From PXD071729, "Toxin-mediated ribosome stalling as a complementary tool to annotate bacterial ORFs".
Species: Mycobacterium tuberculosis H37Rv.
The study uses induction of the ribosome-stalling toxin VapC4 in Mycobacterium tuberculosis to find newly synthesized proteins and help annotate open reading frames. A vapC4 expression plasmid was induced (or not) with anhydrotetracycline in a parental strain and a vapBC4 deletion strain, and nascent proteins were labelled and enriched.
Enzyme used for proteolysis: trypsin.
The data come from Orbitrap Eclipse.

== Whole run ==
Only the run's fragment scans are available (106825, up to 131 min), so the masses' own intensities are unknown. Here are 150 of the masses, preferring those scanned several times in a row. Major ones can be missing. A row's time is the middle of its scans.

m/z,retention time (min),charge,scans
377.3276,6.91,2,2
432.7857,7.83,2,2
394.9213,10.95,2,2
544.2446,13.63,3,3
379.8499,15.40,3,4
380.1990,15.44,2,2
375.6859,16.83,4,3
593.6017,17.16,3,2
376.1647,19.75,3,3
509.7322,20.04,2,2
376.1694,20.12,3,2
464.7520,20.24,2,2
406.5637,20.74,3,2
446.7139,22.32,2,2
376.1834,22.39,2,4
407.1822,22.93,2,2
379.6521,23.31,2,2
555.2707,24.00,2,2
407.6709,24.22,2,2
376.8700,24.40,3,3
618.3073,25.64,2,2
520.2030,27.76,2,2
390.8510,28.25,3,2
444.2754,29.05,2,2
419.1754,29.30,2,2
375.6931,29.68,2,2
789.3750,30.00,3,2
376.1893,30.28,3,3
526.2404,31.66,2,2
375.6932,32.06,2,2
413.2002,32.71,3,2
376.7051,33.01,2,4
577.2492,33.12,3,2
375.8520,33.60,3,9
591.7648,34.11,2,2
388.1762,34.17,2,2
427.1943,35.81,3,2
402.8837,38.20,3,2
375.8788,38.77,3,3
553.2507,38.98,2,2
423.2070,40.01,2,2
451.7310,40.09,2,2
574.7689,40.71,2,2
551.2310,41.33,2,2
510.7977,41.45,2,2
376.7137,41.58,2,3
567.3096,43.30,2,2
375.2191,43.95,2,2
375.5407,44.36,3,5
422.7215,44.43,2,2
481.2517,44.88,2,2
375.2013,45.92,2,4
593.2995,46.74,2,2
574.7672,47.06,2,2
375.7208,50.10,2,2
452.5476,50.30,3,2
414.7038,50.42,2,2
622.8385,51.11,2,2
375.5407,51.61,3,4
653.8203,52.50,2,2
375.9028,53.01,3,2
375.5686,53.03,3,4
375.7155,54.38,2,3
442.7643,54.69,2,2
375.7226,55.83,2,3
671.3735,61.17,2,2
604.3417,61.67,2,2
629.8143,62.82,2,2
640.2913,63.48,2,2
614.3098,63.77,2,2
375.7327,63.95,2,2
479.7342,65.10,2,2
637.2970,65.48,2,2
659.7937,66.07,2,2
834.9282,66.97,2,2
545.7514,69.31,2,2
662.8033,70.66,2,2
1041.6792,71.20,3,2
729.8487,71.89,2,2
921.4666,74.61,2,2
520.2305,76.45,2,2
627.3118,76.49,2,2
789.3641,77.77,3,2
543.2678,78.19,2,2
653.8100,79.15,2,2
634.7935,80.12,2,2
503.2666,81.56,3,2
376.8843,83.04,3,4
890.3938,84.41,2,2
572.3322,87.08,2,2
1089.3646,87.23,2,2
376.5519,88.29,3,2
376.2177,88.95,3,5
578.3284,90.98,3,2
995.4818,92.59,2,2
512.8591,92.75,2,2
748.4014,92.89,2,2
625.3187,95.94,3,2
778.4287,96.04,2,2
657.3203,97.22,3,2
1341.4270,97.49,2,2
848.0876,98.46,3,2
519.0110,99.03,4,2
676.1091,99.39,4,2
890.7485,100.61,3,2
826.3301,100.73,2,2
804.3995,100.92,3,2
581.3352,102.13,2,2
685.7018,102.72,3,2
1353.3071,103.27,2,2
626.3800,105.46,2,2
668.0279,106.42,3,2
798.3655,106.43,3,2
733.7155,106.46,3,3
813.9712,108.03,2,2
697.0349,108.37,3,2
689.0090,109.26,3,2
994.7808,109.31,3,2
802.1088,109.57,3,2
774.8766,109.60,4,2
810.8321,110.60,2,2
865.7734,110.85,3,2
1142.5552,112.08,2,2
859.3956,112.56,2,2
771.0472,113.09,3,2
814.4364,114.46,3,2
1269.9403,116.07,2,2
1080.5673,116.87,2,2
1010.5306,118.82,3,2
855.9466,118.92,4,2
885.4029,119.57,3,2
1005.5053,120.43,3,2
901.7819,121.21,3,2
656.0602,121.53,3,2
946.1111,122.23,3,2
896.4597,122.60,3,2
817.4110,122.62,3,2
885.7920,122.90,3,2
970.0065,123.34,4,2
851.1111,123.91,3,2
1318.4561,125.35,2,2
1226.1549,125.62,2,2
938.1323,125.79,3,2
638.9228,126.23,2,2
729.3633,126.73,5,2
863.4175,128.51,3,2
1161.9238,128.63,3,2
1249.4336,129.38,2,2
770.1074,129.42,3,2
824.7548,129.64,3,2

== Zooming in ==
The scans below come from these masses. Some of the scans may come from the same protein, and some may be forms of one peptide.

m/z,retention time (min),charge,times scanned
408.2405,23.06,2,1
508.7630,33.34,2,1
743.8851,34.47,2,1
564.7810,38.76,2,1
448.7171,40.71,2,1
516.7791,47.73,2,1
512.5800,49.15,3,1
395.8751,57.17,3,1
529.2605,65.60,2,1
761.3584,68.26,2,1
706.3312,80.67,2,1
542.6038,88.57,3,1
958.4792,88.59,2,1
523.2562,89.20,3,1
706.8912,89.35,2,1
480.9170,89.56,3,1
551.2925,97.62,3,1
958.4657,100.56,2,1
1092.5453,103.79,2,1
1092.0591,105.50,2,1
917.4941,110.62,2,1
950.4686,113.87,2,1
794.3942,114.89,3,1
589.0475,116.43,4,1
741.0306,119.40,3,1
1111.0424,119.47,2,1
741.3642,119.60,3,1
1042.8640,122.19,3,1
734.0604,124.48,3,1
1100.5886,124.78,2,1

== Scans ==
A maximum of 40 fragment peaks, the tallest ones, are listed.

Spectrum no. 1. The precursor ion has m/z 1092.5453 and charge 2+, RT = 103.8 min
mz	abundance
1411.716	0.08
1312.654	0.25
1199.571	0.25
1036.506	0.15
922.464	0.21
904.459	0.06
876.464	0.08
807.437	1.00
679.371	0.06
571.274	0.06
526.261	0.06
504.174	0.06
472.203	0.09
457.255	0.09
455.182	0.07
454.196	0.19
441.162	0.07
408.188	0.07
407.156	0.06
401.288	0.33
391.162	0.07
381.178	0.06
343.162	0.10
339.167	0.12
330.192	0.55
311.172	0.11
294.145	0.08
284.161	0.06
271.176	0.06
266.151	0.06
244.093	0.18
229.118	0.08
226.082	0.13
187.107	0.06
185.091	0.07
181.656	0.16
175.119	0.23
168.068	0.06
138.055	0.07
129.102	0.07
Ranking:
  ENLDVTTVIYNN[+0.9840]GAYDILR: 0.99
Protein: Putative acetolactate synthase large subunit IlvX (ilvX, O53554)
Assigned peaks:
ion	m/z
y1	175.119
b2-H2O	226.082
int(LD)	229.118
b2	244.093
y2-NH3	271.176
b3-H2O	339.167
int(NLD)	343.162
y3	401.288
int(N[+0.9840]GAY)	407.156
b4-H2O	454.196
b4-NH3	455.182
b4	472.203
b5	571.274
y5	679.371
y7	807.437
y8-H2O	904.459
y8	922.464
y9	1036.506
y10	1199.571
y11	1312.654
y12	1411.716

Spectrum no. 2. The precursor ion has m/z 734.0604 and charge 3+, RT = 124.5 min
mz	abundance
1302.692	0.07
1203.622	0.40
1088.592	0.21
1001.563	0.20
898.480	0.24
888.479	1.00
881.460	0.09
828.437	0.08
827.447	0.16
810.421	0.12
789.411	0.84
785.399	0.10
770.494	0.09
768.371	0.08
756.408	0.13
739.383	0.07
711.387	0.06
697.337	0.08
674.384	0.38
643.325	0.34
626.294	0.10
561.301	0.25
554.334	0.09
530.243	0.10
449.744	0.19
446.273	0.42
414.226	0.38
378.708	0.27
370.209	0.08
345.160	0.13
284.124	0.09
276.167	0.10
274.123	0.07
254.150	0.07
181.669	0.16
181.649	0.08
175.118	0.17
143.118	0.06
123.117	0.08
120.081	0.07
Ranking:
  IC[+57.0215]ALNALAAVDSLVDLDAVTR: 0.99
Protein: Conserved protein (Rv3678c, I6YGW9)
Assigned peaks:
ion	m/z
y1	175.118
b2	274.123
y2	276.167
b3	345.160
int(ALNA)	370.209
y4	446.273
y5	561.301
b6-NH3	626.294
b6	643.325
y6	674.384
b7-NH3	739.383
b7	756.408
y7	789.411
b8-NH3	810.421
b8	827.447
b9-NH3	881.460
y8	888.479
b9	898.480
y9	1001.563
y10	1088.592
y11	1203.622
y12	1302.692

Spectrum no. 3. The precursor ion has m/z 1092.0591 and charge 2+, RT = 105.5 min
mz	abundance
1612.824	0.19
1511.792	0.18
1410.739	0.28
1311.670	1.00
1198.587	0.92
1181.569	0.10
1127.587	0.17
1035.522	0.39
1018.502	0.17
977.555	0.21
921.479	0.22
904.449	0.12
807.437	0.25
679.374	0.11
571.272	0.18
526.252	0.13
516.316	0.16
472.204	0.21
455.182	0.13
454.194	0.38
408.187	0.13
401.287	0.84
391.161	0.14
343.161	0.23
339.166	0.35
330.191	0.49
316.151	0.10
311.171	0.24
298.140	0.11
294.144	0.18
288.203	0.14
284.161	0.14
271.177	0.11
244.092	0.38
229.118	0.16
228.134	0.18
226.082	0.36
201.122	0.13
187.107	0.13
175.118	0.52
Relative to scan 1, this peptide measures about 0.97 Da lighter. The peaks in common include that scan's b2, b4, b5, y1, y3, y5 and y7. Shifted by that mass: scan 1's y8 to 921.479, y9 to 1035.522, y10 to 1198.587, y11 to 1311.670, y12 to 1410.739.
Ranking:
  ENLDVTTVIYNNGAYDILR: 0.99
Protein: Putative acetolactate synthase large subunit IlvX (ilvX, O53554)
Assigned peaks:
ion	m/z
y1	175.118
int(VT)	201.122
b2-H2O	226.082
int(NL)	228.134
int(LD)	229.118
b2	244.092
y2-NH3	271.177
y2	288.203
int(DVT-H2O)	298.140
int(DVT)	316.151
b3-H2O	339.166
int(NLD)	343.161
y3	401.287
b4-H2O	454.194
b4-NH3	455.182
b4	472.204
y4	516.316
b5	571.272
y5	679.374
y7	807.437
y8-NH3	904.449
y8	921.479
y9-NH3	1018.502
y9	1035.522
y10-NH3	1181.569
y10	1198.587
y11	1311.670
y12	1410.739
y13	1511.792
y14	1612.824

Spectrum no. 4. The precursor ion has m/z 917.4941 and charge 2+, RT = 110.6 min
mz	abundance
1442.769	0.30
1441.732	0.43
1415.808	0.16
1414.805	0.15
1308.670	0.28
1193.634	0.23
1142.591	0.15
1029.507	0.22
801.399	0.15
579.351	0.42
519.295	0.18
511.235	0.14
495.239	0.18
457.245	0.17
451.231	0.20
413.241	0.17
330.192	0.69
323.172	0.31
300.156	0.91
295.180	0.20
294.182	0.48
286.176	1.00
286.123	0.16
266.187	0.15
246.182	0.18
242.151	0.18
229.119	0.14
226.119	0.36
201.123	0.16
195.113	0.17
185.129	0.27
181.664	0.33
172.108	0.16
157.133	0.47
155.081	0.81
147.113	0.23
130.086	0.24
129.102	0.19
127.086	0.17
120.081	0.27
Ranking:
  ALDLLDISRPTMDFVK: 0.99
Protein: Putative acetolactate synthase large subunit IlvX (ilvX, O53554)
Assigned peaks:
ion	m/z
immonium F	120.081
y1-H2O	129.102
y1-NH3	130.086
y1	147.113
a2	157.133
b2	185.129
y2	246.182
b3	300.156
b4	413.241
y10	1193.634
y11	1308.670
b13	1441.732

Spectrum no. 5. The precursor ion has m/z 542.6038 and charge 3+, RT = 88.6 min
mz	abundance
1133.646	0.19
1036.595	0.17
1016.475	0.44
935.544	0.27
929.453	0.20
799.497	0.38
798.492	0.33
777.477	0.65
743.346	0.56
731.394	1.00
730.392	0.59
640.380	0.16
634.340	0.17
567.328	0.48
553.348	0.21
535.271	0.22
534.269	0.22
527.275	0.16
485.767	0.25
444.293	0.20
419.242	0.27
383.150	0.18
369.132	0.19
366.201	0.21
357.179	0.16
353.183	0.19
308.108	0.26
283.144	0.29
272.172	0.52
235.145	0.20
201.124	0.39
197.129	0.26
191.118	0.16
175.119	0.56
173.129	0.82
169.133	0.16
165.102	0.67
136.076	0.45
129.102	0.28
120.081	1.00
Ranking:
  SLVYFSSVSENTHR: 0.90
Protein: Protein NrdI (nrdI, P9WIZ3)
Assigned peaks:
ion	m/z
immonium F	120.081
immonium Y	136.076
a2	173.129
y1	175.119
b2	201.124
y4	527.275
y6	743.346
y8	929.453
y9	1016.475
Likely co-fragmented peptide: FC[+57.0215]PSPTGTPHVGLVR [z=3] - b2 308.108, y4 444.293, y7 777.477, y9 935.544, y10 1036.595, y11 1133.646

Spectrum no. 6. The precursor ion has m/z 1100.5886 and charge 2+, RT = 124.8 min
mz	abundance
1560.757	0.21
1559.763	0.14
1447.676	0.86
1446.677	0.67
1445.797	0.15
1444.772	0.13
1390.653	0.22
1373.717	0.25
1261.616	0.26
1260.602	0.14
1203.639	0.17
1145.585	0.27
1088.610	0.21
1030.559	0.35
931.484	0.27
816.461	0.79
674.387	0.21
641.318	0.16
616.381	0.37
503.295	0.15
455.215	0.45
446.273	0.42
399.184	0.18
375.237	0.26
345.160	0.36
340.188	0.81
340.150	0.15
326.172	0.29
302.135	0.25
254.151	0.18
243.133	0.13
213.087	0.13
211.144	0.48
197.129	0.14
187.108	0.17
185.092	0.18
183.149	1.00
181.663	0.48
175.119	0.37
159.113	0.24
Same neutral mass as scan 2, at another charge and at about the same time. Recurring here: that scan's b3, y1, y4, y6, y10 and y11.
Ranking:
  IC[+57.0215]ALNALAAVDSLVDLDAVTR: 0.90
Protein: Conserved protein (Rv3678c, I6YGW9)
Assigned peaks:
ion	m/z
y1	175.119
b3	345.160
y3	375.237
y4	446.273
y6	674.387
y10	1088.610
y11	1203.639
y13	1373.717
y14	1444.772

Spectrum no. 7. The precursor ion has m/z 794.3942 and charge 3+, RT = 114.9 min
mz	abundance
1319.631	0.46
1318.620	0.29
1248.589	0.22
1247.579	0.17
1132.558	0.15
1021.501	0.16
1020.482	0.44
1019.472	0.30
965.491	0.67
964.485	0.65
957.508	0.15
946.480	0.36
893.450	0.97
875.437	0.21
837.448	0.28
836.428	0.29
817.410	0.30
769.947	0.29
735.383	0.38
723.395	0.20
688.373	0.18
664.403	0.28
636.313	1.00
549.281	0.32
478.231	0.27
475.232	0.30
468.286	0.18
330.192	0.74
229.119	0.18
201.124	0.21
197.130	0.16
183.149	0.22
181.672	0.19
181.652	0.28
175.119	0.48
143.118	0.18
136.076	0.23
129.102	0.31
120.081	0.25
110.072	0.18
Ranking:
  KYDAPLESDIDAVAGTVSGW[+31.9898]VR: 0.85
  another sequence or form: 0.15
Protein: Putative acetolactate synthase large subunit IlvX (ilvX, O53554)
Assigned peaks:
ion	m/z
immonium Y	136.076
y1	175.119
int(TV)	201.124
int(DI)	229.119
y3-NH3	475.232
b4	478.231
y4	549.281
y5	636.313
b6	688.373
y6	735.383
b7	817.410
y7	836.428
y8-H2O	875.437
y8	893.450
y9-H2O	946.480
y9	964.485
y9 13C	965.491
b9	1019.472
b10	1132.558
b11	1247.579
b11 13C	1248.589
b12	1318.620
b12 13C	1319.631

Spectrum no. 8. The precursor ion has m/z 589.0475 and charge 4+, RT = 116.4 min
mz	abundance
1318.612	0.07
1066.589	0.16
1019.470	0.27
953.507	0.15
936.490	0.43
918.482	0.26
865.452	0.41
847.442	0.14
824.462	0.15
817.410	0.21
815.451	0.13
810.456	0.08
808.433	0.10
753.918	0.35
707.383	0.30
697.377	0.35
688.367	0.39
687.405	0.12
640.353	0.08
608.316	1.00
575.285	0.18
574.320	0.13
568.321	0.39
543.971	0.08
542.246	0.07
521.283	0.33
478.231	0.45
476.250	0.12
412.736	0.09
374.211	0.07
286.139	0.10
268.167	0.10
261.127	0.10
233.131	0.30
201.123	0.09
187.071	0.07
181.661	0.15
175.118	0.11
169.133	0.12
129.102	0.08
Compared with scan 7, the neutral mass is about 28.00 Da lighter. The peaks in common include that scan's b4, b6, b7, b9, b12 and y1. Shifted by that mass: scan 7's y4 to 521.283, y5 to 608.316, y6 to 707.383, y7 to 808.433, y8 to 865.452.
Ranking:
  KYDAPLESDIDAVAGTVSGW[+3.9949]VR: 0.85
  another sequence or form: 0.15
Protein: Putative acetolactate synthase large subunit IlvX (ilvX, O53554)
Assigned peaks:
ion	m/z
y1	175.118
int(DA)	187.071
int(TV)	201.123
int(DAV)	286.139
b4	478.231
y4	521.283
int(PLESD)	542.246
b5	575.285
y5	608.316
b6	688.367
y6	707.383
y7	808.433
b7	817.410
y8-H2O	847.442
y8	865.452
y9-H2O	918.482
y9	936.490
b9	1019.470
b12	1318.612

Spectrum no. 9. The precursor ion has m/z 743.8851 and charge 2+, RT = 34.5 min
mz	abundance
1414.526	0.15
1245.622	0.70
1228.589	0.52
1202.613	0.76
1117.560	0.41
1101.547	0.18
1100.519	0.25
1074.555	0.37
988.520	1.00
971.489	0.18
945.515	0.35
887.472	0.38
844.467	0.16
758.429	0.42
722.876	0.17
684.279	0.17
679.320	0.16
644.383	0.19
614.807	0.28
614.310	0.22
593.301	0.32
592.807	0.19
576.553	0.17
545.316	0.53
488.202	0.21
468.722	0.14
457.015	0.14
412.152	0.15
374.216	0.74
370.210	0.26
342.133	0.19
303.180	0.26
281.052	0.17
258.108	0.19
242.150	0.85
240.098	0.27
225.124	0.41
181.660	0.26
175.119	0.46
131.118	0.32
Ranking:
  LQQETENVK[+43.0058]AQR: 0.90
Assigned peaks:
ion	m/z
y1	175.119
b2-NH3	225.124
int(QE-H2O)	240.098
b2	242.150
int(QE)	258.108
y2	303.180
b3	370.210
y3	374.216
int(QETE)	488.202
y4	545.316
b10²⁺	592.807
y10-H2O²⁺	614.310
y10-NH3²⁺	614.807
y5	644.383
y6	758.429
y7	887.472
y8-NH3	971.489
y8	988.520
y9	1117.560
y10-NH3	1228.589
y10	1245.622

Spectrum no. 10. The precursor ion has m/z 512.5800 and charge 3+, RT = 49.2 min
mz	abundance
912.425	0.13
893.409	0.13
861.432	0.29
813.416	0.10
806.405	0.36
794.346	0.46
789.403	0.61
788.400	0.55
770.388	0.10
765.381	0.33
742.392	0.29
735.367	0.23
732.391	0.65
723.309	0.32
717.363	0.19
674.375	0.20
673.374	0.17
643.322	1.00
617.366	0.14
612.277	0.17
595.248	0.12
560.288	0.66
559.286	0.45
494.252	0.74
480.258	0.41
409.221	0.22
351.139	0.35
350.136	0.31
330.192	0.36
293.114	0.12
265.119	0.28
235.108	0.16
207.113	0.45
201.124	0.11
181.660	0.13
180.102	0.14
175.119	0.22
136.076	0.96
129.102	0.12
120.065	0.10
Ranking:
  LHGGDDQAVYAYAR: 0.99
Protein: Conserved protein (Rv1864c, P95151)
Assigned peaks:
ion	m/z
immonium Y	136.076
y1	175.119
y3	409.221
y4	480.258
b6	595.248
y5	643.322
b7	723.309
y6	742.392
b8	794.346
b9	893.409

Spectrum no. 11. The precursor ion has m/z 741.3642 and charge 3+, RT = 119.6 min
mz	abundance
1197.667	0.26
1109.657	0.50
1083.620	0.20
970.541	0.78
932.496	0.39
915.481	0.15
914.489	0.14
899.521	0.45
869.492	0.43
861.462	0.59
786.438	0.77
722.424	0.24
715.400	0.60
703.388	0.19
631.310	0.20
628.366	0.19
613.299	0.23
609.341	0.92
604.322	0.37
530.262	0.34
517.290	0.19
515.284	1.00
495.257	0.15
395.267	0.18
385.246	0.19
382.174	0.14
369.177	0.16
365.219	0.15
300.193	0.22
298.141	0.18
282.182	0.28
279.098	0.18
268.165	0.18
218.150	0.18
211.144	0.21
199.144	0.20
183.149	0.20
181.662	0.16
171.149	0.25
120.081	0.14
Ranking:
  YDAPLESDIDAVAGTVSGWVR via the M+1 peak: 0.90
Protein: Putative acetolactate synthase large subunit IlvX (ilvX, O53554)
Assigned peaks:
ion	m/z
b2	279.098
int(APL)	282.182
y4	517.290
y5	604.322
y6	703.388
y8	861.462
y9-H2O	914.489
y9-NH3	915.481
y9	932.496

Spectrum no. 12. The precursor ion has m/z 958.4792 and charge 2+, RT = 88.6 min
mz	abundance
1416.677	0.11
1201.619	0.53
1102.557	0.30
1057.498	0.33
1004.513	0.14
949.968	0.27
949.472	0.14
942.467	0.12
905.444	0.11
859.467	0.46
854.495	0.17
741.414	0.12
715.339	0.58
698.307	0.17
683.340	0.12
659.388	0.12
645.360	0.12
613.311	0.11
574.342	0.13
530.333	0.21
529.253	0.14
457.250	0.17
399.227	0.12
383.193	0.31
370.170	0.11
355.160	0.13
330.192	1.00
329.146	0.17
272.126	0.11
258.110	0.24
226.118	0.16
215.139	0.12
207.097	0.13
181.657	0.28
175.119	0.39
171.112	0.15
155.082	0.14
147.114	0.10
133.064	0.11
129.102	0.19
Ranking:
  RTEAAADVGADAEAAIAASR: 0.90
Protein: Putative acetolactate synthase large subunit IlvX (ilvX, O53554)
Assigned peaks:
ion	m/z
y1	175.119
int(AAD)	258.110
int(EAA)	272.126
int(AAAD)	329.146
b3-NH3	370.170
b11²⁺	529.253
y7	659.388
b7-NH3	698.307
b7	715.339
y9	859.467
b10	942.467
precursor-H2O²⁺	949.472
precursor-NH3²⁺	949.968
b11	1057.498
y12	1102.557
y13	1201.619

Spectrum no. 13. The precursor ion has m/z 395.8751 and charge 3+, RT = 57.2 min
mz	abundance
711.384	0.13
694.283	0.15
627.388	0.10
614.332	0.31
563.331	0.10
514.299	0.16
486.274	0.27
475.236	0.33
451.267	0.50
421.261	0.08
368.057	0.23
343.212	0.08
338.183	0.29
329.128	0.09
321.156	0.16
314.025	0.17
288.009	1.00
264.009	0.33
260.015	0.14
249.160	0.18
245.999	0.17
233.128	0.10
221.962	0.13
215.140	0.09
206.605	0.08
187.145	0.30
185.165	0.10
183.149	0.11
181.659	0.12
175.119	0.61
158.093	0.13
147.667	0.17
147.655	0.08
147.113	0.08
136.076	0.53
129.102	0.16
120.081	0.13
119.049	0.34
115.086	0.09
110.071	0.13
Ranking:
  KC[+57.0215]SVPYLYR: 0.99
Protein: Protein NrdI (nrdI, P9WIZ3)
Assigned peaks:
ion	m/z
immonium Y	136.076
y1-NH3	158.093
y1	175.119
y2-NH3	321.156
y2	338.183
y3	451.267
b4	475.236
y4	614.332
y5	711.384

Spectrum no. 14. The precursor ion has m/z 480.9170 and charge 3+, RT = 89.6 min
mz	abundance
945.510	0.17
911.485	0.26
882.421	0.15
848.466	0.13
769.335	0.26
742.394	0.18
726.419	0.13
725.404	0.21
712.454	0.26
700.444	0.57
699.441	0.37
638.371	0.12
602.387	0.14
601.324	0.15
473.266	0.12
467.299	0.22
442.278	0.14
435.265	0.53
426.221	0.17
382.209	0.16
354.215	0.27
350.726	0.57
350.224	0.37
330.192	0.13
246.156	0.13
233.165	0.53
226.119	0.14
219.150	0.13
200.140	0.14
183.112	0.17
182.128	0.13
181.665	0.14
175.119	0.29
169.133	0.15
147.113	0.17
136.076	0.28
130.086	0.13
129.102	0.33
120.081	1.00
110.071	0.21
Ranking:
  QVIAFLNNDHNR: 0.90
Protein: Protein NrdI (nrdI, P9WIZ3)
Assigned peaks:
ion	m/z
immonium H	110.071
immonium F	120.081
y1	175.119
a2	200.140
y3	426.221
y6	769.335
y7	882.421

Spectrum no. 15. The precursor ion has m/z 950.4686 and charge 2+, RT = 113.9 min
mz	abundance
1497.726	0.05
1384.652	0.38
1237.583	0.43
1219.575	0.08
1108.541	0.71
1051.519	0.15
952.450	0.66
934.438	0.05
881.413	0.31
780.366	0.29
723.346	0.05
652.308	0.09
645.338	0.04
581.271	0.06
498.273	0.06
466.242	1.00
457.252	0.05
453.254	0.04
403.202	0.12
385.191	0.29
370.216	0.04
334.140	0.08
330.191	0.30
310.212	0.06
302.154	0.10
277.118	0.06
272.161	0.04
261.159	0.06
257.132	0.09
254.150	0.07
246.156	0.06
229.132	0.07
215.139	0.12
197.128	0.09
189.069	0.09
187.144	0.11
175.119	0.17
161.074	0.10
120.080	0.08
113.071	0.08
Ranking:
  GMLTLFEGVATGAADGYAR: 0.99
Protein: Putative acetolactate synthase large subunit IlvX (ilvX, O53554)
Assigned peaks:
ion	m/z
immonium F	120.080
a2	161.074
y1	175.119
int(LT-CO)	187.144
b2	189.069
int(LT-H2O)	197.128
int(LT)	215.139
y2-NH3	229.132
y2	246.156
int(VAT-H2O)	254.150
int(LF)	261.159
int(VAT)	272.161
int(FE)	277.118
b3	302.154
int(FEG)	334.140
b4-H2O	385.191
b4	403.202
y4	466.242
b5-H2O	498.273
y5	581.271
b6-H2O	645.338
y6	652.308
y7	723.346
y8	780.366
y9	881.413
y10-H2O	934.438
y10	952.450
y11	1051.519
y12	1108.541
y13-H2O	1219.575
y13	1237.583
y14	1384.652
y15	1497.726

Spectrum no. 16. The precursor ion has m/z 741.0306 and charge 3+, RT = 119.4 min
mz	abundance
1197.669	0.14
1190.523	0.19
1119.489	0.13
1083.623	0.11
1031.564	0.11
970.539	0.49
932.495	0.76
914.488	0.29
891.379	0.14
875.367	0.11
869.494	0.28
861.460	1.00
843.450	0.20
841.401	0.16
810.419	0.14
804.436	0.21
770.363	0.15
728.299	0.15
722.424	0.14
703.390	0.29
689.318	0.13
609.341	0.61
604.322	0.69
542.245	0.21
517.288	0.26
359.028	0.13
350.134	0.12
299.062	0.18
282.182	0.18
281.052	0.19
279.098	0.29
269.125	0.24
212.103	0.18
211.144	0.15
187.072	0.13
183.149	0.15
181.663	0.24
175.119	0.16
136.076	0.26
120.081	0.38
Ranking:
  YDAPLESDIDAVAGTVSGWVR: 0.99
Protein: Putative acetolactate synthase large subunit IlvX (ilvX, O53554)
Assigned peaks:
ion	m/z
immonium Y	136.076
y1	175.119
int(PL-CO)	183.149
int(PL)	211.144
b2	279.098
int(APL)	282.182
b3	350.134
y4	517.288
int(PLESD)	542.245
y5	604.322
b6	689.318
y6	703.390
y7	804.436
y8-H2O	843.450
y8	861.460
b8	891.379
y9-H2O	914.488
y9	932.495
y10	1031.564
b10	1119.489
b11	1190.523
Likely co-fragmented peptide: EGVNLTFLPFFAK [z=2] - b2 187.072, y5 609.341, y6 722.424, y7 869.494, y8 970.539, y9 1083.623, y10 1197.669

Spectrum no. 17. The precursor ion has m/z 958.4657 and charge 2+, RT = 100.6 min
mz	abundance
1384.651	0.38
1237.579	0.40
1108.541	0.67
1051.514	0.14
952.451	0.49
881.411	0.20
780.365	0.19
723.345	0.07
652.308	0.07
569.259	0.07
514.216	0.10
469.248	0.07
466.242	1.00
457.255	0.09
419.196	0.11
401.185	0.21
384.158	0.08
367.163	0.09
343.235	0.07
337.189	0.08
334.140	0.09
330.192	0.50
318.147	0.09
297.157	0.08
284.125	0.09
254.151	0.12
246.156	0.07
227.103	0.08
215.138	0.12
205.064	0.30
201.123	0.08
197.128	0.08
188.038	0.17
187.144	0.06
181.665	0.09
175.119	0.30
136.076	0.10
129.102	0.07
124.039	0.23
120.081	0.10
Compared with scan 15, this peptide measures about 15.99 Da heavier. Shared peaks include that scan's y7, y8, y9, y10, y11, y12, y13 and y14. Moved by the same mass: that scan's b2 to 205.064, b3 to 318.147, b4 to 419.196.
Ranking:
  GM[+15.9949]LTLFEGVATGAADGYAR: 0.99
Protein: Putative acetolactate synthase large subunit IlvX (ilvX, O53554)
Assigned peaks:
ion	m/z
immonium F	120.081
immonium Y	136.076
y1	175.119
int(LT-CO)	187.144
int(LT-H2O)	197.128
b2	205.064
int(LT)	215.138
y2	246.156
b3-CH4SO	254.151
b3	318.147
int(FEG)	334.140
b4-H2O	401.185
b4	419.196
y4	466.242
y6	652.308
y7	723.345
y8	780.365
y9	881.411
y10	952.451
y11	1051.514
y12	1108.541
y13	1237.579
y14	1384.651

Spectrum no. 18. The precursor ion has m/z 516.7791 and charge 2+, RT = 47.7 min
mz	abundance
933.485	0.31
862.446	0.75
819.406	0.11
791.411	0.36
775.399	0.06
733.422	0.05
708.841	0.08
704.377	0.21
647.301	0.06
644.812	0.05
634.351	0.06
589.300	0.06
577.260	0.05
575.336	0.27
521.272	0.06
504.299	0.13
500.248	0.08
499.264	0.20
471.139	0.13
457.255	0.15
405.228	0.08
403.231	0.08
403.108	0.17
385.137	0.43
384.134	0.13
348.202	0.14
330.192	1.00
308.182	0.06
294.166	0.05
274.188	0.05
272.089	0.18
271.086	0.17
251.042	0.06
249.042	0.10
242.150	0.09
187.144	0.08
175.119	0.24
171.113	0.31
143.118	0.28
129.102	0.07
Ranking:
  VAASEAVMVR: 0.99
Protein: Conserved protein (Rv1864c, P95151)
Assigned peaks:
ion	m/z
a2	143.118
b2	171.113
y1	175.119
b3	242.150
y2	274.188
y3	405.228
y4	504.299
y5	575.336
y6	704.377
y7	791.411
y8	862.446
y9	933.485

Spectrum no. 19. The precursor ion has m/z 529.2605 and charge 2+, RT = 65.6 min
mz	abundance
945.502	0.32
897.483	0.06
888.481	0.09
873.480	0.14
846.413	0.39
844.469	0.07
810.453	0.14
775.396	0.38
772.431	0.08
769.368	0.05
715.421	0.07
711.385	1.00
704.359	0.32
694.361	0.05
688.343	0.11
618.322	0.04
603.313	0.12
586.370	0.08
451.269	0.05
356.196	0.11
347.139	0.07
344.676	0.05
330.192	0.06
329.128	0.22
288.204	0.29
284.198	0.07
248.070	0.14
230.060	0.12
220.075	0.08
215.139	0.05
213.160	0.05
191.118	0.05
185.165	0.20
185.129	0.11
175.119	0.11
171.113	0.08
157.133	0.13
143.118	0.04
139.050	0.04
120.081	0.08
Against scan 13, this peptide measures about 128.10 Da lighter. Shared peaks include that scan's y1, y3 and y5. Moved by the same mass: that scan's b4 to 347.139 (b3 here).
Ranking:
  C[+57.0215]SVPYLYR: 0.99
Protein: Protein NrdI (nrdI, P9WIZ3)
Assigned peaks:
ion	m/z
y1	175.119
a2	220.075
b2-H2O	230.060
b2	248.070
b3-H2O	329.128
b3	347.139
y5²⁺	356.196
y3	451.269
y5-NH3	694.361
y5	711.385
y6	810.453
y7	897.483
Likely co-fragmented peptide: IGLATAEDIR [z=2] - b2 171.113, b3 284.198, y2 288.204, y5 603.313, y6 704.359, y7 775.396, y8 888.481, y9 945.502

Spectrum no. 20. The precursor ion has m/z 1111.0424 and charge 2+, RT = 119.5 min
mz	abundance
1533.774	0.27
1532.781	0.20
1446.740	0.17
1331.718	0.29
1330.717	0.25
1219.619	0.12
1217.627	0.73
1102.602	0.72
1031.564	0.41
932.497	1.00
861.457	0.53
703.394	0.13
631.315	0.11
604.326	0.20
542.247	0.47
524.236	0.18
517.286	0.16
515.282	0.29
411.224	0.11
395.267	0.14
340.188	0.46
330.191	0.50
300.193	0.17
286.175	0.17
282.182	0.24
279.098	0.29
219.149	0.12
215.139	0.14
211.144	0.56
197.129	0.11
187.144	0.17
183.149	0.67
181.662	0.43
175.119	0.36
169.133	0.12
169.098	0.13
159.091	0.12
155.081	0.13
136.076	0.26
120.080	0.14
The same neutral mass as scan 16, in a different charge state and at about the same time. Shared peaks include scan 16's b2, y1, y4, y5, y6, y8, y9 and y10.
Ranking:
  YDAPLESDIDAVAGTVSGWVR: 0.99
Protein: Putative acetolactate synthase large subunit IlvX (ilvX, O53554)
Assigned peaks:
ion	m/z
immonium Y	136.076
immonium W	159.091
int(AP)	169.098
y1	175.119
int(PL-CO)	183.149
int(PL)	211.144
b2	279.098
int(APL)	282.182
int(PLE)	340.188
int(APLE)	411.224
y4	517.286
int(PLESD)	542.247
y5	604.326
y6	703.394
y8	861.457
y9	932.497
y10	1031.564
y11	1102.602
y12	1217.627
y13	1330.717
y13 13C	1331.718
y15	1532.781
y15 13C	1533.774

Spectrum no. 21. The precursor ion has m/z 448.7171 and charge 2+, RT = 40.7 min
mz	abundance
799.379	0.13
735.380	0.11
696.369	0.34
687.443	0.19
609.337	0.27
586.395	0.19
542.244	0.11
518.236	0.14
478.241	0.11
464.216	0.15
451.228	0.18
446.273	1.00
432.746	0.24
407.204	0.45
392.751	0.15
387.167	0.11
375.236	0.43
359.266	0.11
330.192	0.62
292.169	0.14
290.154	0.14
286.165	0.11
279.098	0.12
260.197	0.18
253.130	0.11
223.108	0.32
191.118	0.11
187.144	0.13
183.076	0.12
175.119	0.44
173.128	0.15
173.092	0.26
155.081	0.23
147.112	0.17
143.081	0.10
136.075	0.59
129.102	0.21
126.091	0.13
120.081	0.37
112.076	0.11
Ranking:
  AAFAEPGPH: 0.45
  another sequence or form: 0.55
Protein: Putative acetolactate synthase large subunit IlvX (ilvX, O53554), if the peptide is right
Assigned peaks:
ion	m/z
immonium F	120.081
b2	143.081
y2	253.130
b3	290.154
y4	407.204
y5-H2O	518.236

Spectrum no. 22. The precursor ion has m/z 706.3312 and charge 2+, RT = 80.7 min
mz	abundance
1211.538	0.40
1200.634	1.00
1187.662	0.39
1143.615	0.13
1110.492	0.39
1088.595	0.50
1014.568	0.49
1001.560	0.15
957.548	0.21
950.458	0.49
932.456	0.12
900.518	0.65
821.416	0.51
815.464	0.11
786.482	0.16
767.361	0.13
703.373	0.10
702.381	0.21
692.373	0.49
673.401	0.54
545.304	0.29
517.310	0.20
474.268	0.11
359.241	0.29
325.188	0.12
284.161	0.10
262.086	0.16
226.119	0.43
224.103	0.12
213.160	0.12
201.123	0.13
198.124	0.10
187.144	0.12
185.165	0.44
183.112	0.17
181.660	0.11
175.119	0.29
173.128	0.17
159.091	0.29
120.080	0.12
Ranking:
  VTTC[+57.0215]EEFADALR: 0.99
Protein: Putative acetolactate synthase large subunit IlvX (ilvX, O53554)
Assigned peaks:
ion	m/z
immonium F	120.080
a2	173.128
y1	175.119
b2-H2O	183.112
b2	201.123
b3-H2O	284.161
y3	359.241
y4	474.268
y5	545.304
y6	692.373
y7	821.416
y8-H2O	932.456
y8	950.458
y9	1110.492
y10	1211.538
Likely co-fragmented peptide: VIGEGGNLGVTALGR [z=2] - b2 213.160, y5 517.310, y7 673.401, y8 786.482, y10 957.548, y11 1014.568, y12 1143.615, y13 1200.634

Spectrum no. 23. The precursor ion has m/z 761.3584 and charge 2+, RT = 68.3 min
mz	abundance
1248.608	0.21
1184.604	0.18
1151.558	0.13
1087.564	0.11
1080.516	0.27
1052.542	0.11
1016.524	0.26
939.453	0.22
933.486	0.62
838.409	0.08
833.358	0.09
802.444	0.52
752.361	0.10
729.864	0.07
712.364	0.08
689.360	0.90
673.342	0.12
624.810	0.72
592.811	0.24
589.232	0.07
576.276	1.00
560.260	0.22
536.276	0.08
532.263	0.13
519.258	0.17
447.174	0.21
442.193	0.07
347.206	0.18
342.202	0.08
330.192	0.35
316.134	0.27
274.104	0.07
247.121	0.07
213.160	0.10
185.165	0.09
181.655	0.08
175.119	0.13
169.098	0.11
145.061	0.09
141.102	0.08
Ranking:
  SGEPAM[+15.9949]MLIGGDATR: 0.99
Protein: Putative acetolactate synthase large subunit IlvX (ilvX, O53554)
Assigned peaks:
ion	m/z
int(PA-CO)	141.102
b2	145.061
int(PA)	169.098
y1	175.119
b3	274.104
int(PAM[+15.9949])	316.134
y3	347.206
b5	442.193
int(PAM[+15.9949]M)	447.174
y5	519.258
int(PAM[+15.9949]ML)	560.260
y6	576.276
b6	589.232
y12-CH4SO²⁺	592.811
y12²⁺	624.810
int(PAM[+15.9949]MLI)	673.342
y7	689.360
precursor-H2O²⁺	752.361
y8	802.444
b8	833.358
y9	933.486
y10-CH4SO	1016.524
y10	1080.516
y11-CH4SO	1087.564
y11	1151.558
y12	1248.608

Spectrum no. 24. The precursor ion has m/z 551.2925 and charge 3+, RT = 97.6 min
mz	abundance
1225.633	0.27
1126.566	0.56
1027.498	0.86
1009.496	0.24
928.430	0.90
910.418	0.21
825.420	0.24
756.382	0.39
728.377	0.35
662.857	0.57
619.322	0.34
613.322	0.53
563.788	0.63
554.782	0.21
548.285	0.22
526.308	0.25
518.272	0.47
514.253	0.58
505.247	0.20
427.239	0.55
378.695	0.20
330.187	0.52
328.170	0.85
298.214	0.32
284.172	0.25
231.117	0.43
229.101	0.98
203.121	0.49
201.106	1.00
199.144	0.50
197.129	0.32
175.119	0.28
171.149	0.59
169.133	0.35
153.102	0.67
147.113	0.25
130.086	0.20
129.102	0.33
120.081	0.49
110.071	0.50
Ranking:
  VPMVVVVGDHATYHK: 0.99
Protein: Putative acetolactate synthase large subunit IlvX (ilvX, O53554)
Assigned peaks:
ion	m/z
immonium H	110.071
y1-H2O	129.102
y1-NH3	130.086
y1	147.113
a2	169.133
int(VV-CO)	171.149
b2	197.129
int(VV)	199.144
int(PM-CO)	201.106
int(MV-CO)	203.121
int(PM)	229.101
int(MV)	231.117
y2	284.172
int(VVV)	298.214
b3	328.170
int(MVV)	330.187
y6²⁺	378.695
b4	427.239
y9-H2O²⁺	505.247
y9²⁺	514.253
y14³⁺	518.272
b5	526.308
y4	548.285
y10-H2O²⁺	554.782
y10²⁺	563.788
y11²⁺	613.322
y5	619.322
y12²⁺	662.857
y13²⁺	728.377
y6	756.382
y8-H2O	910.418
y8	928.430
y9-H2O	1009.496
y9	1027.498
y10	1126.566
y11	1225.633

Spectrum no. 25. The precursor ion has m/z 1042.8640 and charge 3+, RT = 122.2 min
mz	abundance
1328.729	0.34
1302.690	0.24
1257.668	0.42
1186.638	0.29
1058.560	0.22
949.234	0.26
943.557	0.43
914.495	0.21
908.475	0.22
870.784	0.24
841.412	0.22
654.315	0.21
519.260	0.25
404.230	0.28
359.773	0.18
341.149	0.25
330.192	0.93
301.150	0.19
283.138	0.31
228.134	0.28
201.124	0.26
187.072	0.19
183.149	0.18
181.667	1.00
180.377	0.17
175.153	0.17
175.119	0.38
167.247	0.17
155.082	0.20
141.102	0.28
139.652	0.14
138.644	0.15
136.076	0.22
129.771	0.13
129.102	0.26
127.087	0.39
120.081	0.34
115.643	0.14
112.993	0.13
Ranking:
  GPEGADPASVAFDAVDKGIAAGADVVLIDTAGR via the M+1 peak: 0.90
Protein: Signal recognition particle receptor FtsY (ftsY, P9WGD9)
Assigned peaks:
ion	m/z
immonium F	120.081
a2	127.087
b2	155.082
y1	175.119
int(DKG)	301.150
b4	341.149
y4	404.230
y5	519.260
y9	943.557
y12	1186.638
y13	1257.668
y14	1328.729

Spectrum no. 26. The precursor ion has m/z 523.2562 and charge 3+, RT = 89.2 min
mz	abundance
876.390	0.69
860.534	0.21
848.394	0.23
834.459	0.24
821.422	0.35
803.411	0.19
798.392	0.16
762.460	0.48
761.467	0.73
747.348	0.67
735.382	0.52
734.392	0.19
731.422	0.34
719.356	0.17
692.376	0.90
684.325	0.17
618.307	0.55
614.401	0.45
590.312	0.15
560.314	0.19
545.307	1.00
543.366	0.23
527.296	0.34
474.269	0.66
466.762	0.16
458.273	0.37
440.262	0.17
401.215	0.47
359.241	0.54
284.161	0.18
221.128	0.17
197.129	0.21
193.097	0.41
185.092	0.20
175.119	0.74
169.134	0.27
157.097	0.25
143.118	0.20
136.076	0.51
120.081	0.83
Relative to scan 22, this peptide measures about 156.10 Da heavier. The peaks in common include that scan's y1, y3, y4, y5, y6 and y7.
Ranking:
  RVTTC[+57.0215]EEFADALR: 0.99
Protein: Putative acetolactate synthase large subunit IlvX (ilvX, O53554)
Assigned peaks:
ion	m/z
b2-NH3²⁺	120.081
y1	175.119
b4-NH3²⁺	221.128
y3	359.241
b4-H2O	440.262
b4	458.273
y4	474.269
y5-H2O	527.296
y5	545.307
a5	590.312
b5	618.307
y6	692.376
a6	719.356
b6	747.348
y7-H2O	803.411
y7	821.422
a7	848.394
b7	876.390

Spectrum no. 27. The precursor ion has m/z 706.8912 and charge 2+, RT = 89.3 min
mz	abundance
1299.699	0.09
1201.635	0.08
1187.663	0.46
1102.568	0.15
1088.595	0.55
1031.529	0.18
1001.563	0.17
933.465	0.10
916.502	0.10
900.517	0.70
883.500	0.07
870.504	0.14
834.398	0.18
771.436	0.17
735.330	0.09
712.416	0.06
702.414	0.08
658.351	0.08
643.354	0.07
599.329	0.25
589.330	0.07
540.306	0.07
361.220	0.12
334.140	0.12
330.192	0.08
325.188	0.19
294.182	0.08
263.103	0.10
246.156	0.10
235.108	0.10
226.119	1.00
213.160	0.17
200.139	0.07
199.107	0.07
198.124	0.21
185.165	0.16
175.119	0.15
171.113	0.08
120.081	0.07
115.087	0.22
Ranking:
  IGSDGLVLEVSAPR: 0.90
Protein: Conserved protein (Rv1864c, P95151)
Assigned peaks:
ion	m/z
b2	171.113
y1	175.119
y6	658.351
y7	771.436
y8	870.504
y13	1299.699

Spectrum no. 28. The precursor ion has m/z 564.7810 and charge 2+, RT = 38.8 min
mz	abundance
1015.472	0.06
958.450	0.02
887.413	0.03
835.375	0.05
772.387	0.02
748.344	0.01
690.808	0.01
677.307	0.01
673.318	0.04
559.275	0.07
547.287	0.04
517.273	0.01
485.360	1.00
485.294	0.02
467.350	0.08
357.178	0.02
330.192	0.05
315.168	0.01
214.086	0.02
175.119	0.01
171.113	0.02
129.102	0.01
Ranking:
  LGADVNPEEGK: 0.99
Protein: Conserved protein (Rv3678c, I6YGW9)
Assigned peaks:
ion	m/z
y1-H2O	129.102
b2	171.113
y3-H2O	315.168
b4	357.178
y5	559.275
y6	673.318
y7	772.387
y8	887.413
y9	958.450
y10	1015.472
Likely co-fragmented peptide: FM[+15.9949]SAC[+57.0215]GVADR [z=2] - y1 175.119, y5 517.273, y6 677.307, y7 748.344, y8 835.375

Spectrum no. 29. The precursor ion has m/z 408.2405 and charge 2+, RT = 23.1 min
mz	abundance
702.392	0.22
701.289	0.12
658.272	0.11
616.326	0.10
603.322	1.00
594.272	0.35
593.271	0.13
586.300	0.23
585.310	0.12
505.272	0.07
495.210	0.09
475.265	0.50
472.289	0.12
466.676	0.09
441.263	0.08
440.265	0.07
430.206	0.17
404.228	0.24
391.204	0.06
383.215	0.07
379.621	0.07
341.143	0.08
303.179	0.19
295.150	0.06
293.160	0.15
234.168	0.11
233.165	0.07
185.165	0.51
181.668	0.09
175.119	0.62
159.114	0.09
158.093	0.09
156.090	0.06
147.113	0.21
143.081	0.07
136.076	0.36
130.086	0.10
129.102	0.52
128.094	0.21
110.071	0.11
Ranking:
  IVQATGAR: 0.99
Protein: Putative acetolactate synthase large subunit IlvX (ilvX, O53554)
Assigned peaks:
ion	m/z
y1-NH3	158.093
y1	175.119
a2	185.165
y6-H2O²⁺	293.160
y3	303.179
y4	404.228
y5	475.265
y6-H2O	585.310
y6-NH3	586.300
y6	603.322
y7	702.392

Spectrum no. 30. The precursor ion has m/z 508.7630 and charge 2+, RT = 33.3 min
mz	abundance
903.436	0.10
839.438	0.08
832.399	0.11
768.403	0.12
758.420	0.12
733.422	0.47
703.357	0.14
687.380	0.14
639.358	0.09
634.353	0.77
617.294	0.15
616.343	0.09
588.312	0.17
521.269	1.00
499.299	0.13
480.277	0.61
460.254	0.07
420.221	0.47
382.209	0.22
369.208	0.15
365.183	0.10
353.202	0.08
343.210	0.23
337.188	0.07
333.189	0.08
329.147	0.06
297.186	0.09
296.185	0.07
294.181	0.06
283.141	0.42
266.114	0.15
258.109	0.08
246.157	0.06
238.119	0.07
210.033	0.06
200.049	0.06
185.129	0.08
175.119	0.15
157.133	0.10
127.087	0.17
Ranking:
  IAEGM[+15.9949]GVPAR: 0.90
Protein: Putative acetolactate synthase large subunit IlvX (ilvX, O53554)
Assigned peaks:
ion	m/z
a2	157.133
y1	175.119
b2	185.129
y2	246.157
y3	343.210
y5	499.299
y7-CH4SO	639.358
y7	703.357
y8-CH4SO	768.403
y8	832.399
y9-CH4SO	839.438
y9	903.436
Likely co-fragmented peptide: AGEAVQDVAR [z=2] - b3 258.109, b4 329.147, y4 460.254, y5 588.312, y6 687.380, y7 758.420

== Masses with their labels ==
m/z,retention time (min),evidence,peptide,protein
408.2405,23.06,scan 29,IVQATGAR,ilvX
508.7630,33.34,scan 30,IAEGM[+15.9949]GVPAR,ilvX
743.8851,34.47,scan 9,LQQETENVK[+43.0058]AQR,-
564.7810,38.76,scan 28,LGADVNPEEGK,Conserved protein (I6YGW9)
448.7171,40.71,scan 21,AAFAEPGPH (only a guess),"ilvX, if the peptide is right"
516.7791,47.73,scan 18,VAASEAVMVR,Conserved protein (P95151)
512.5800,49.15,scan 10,LHGGDDQAVYAYAR,Conserved protein (P95151)
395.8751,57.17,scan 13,KC[+57.0215]SVPYLYR,nrdI
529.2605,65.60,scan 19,C[+57.0215]SVPYLYR,nrdI
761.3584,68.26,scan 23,SGEPAM[+15.9949]MLIGGDATR,ilvX
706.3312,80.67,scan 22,VTTC[+57.0215]EEFADALR,ilvX
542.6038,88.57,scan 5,SLVYFSSVSENTHR,nrdI
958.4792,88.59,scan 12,RTEAAADVGADAEAAIAASR,ilvX
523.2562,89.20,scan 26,RVTTC[+57.0215]EEFADALR,ilvX
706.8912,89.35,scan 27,IGSDGLVLEVSAPR,Conserved protein (P95151)
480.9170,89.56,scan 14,QVIAFLNNDHNR,nrdI
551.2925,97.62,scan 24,VPMVVVVGDHATYHK,ilvX
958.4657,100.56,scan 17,GM[+15.9949]LTLFEGVATGAADGYAR,ilvX
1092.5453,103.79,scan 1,ENLDVTTVIYNN[+0.9840]GAYDILR,ilvX
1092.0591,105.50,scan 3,ENLDVTTVIYNNGAYDILR,ilvX
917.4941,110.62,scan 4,ALDLLDISRPTMDFVK,ilvX
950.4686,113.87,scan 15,GMLTLFEGVATGAADGYAR,ilvX
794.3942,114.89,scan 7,KYDAPLESDIDAVAGTVSGW[+31.9898]VR,ilvX
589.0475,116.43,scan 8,KYDAPLESDIDAVAGTVSGW[+3.9949]VR,ilvX
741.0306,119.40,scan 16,YDAPLESDIDAVAGTVSGWVR,ilvX
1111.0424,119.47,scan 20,YDAPLESDIDAVAGTVSGWVR,ilvX
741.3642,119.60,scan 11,YDAPLESDIDAVAGTVSGWVR via the M+1 peak,ilvX
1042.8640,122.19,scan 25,GPEGADPASVAFDAVDKGIAAGADVVLIDTAGR via the M+1 peak,ftsY
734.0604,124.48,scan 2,IC[+57.0215]ALNALAAVDSLVDLDAVTR,Conserved protein (I6YGW9)
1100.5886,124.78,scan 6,IC[+57.0215]ALNALAAVDSLVDLDAVTR,Conserved protein (I6YGW9)

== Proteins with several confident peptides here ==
- Scans 1, 3, 4, 7, 8, 11, 12, 15, 16, 17, 20, 22, 23, 24, 26, 29 and 30: 12 peptides of Putative acetolactate synthase large subunit IlvX (ilvX, O53554). These scans cover residues 42-60, 91-147, 193-207, 217-224, 423-441 and 457-495 of its 515 residues. Scan 21 may belong here too.
- Scans 2, 6 and 28: 2 peptides of Conserved protein (Rv3678c, I6YGW9). These scans cover residues 53-63 and 68-88 of its 151 residues.
- Scans 5, 13, 14 and 19: 4 peptides of Protein NrdI (nrdI, P9WIZ3). These scans cover residues 7-20, 69-80 and 108-116 of its 150 residues.
- Scans 10, 18 and 27: 3 peptides of Conserved protein (Rv1864c, P95151). These scans cover residues 50-59, 82-95 and 136-149 of its 251 residues.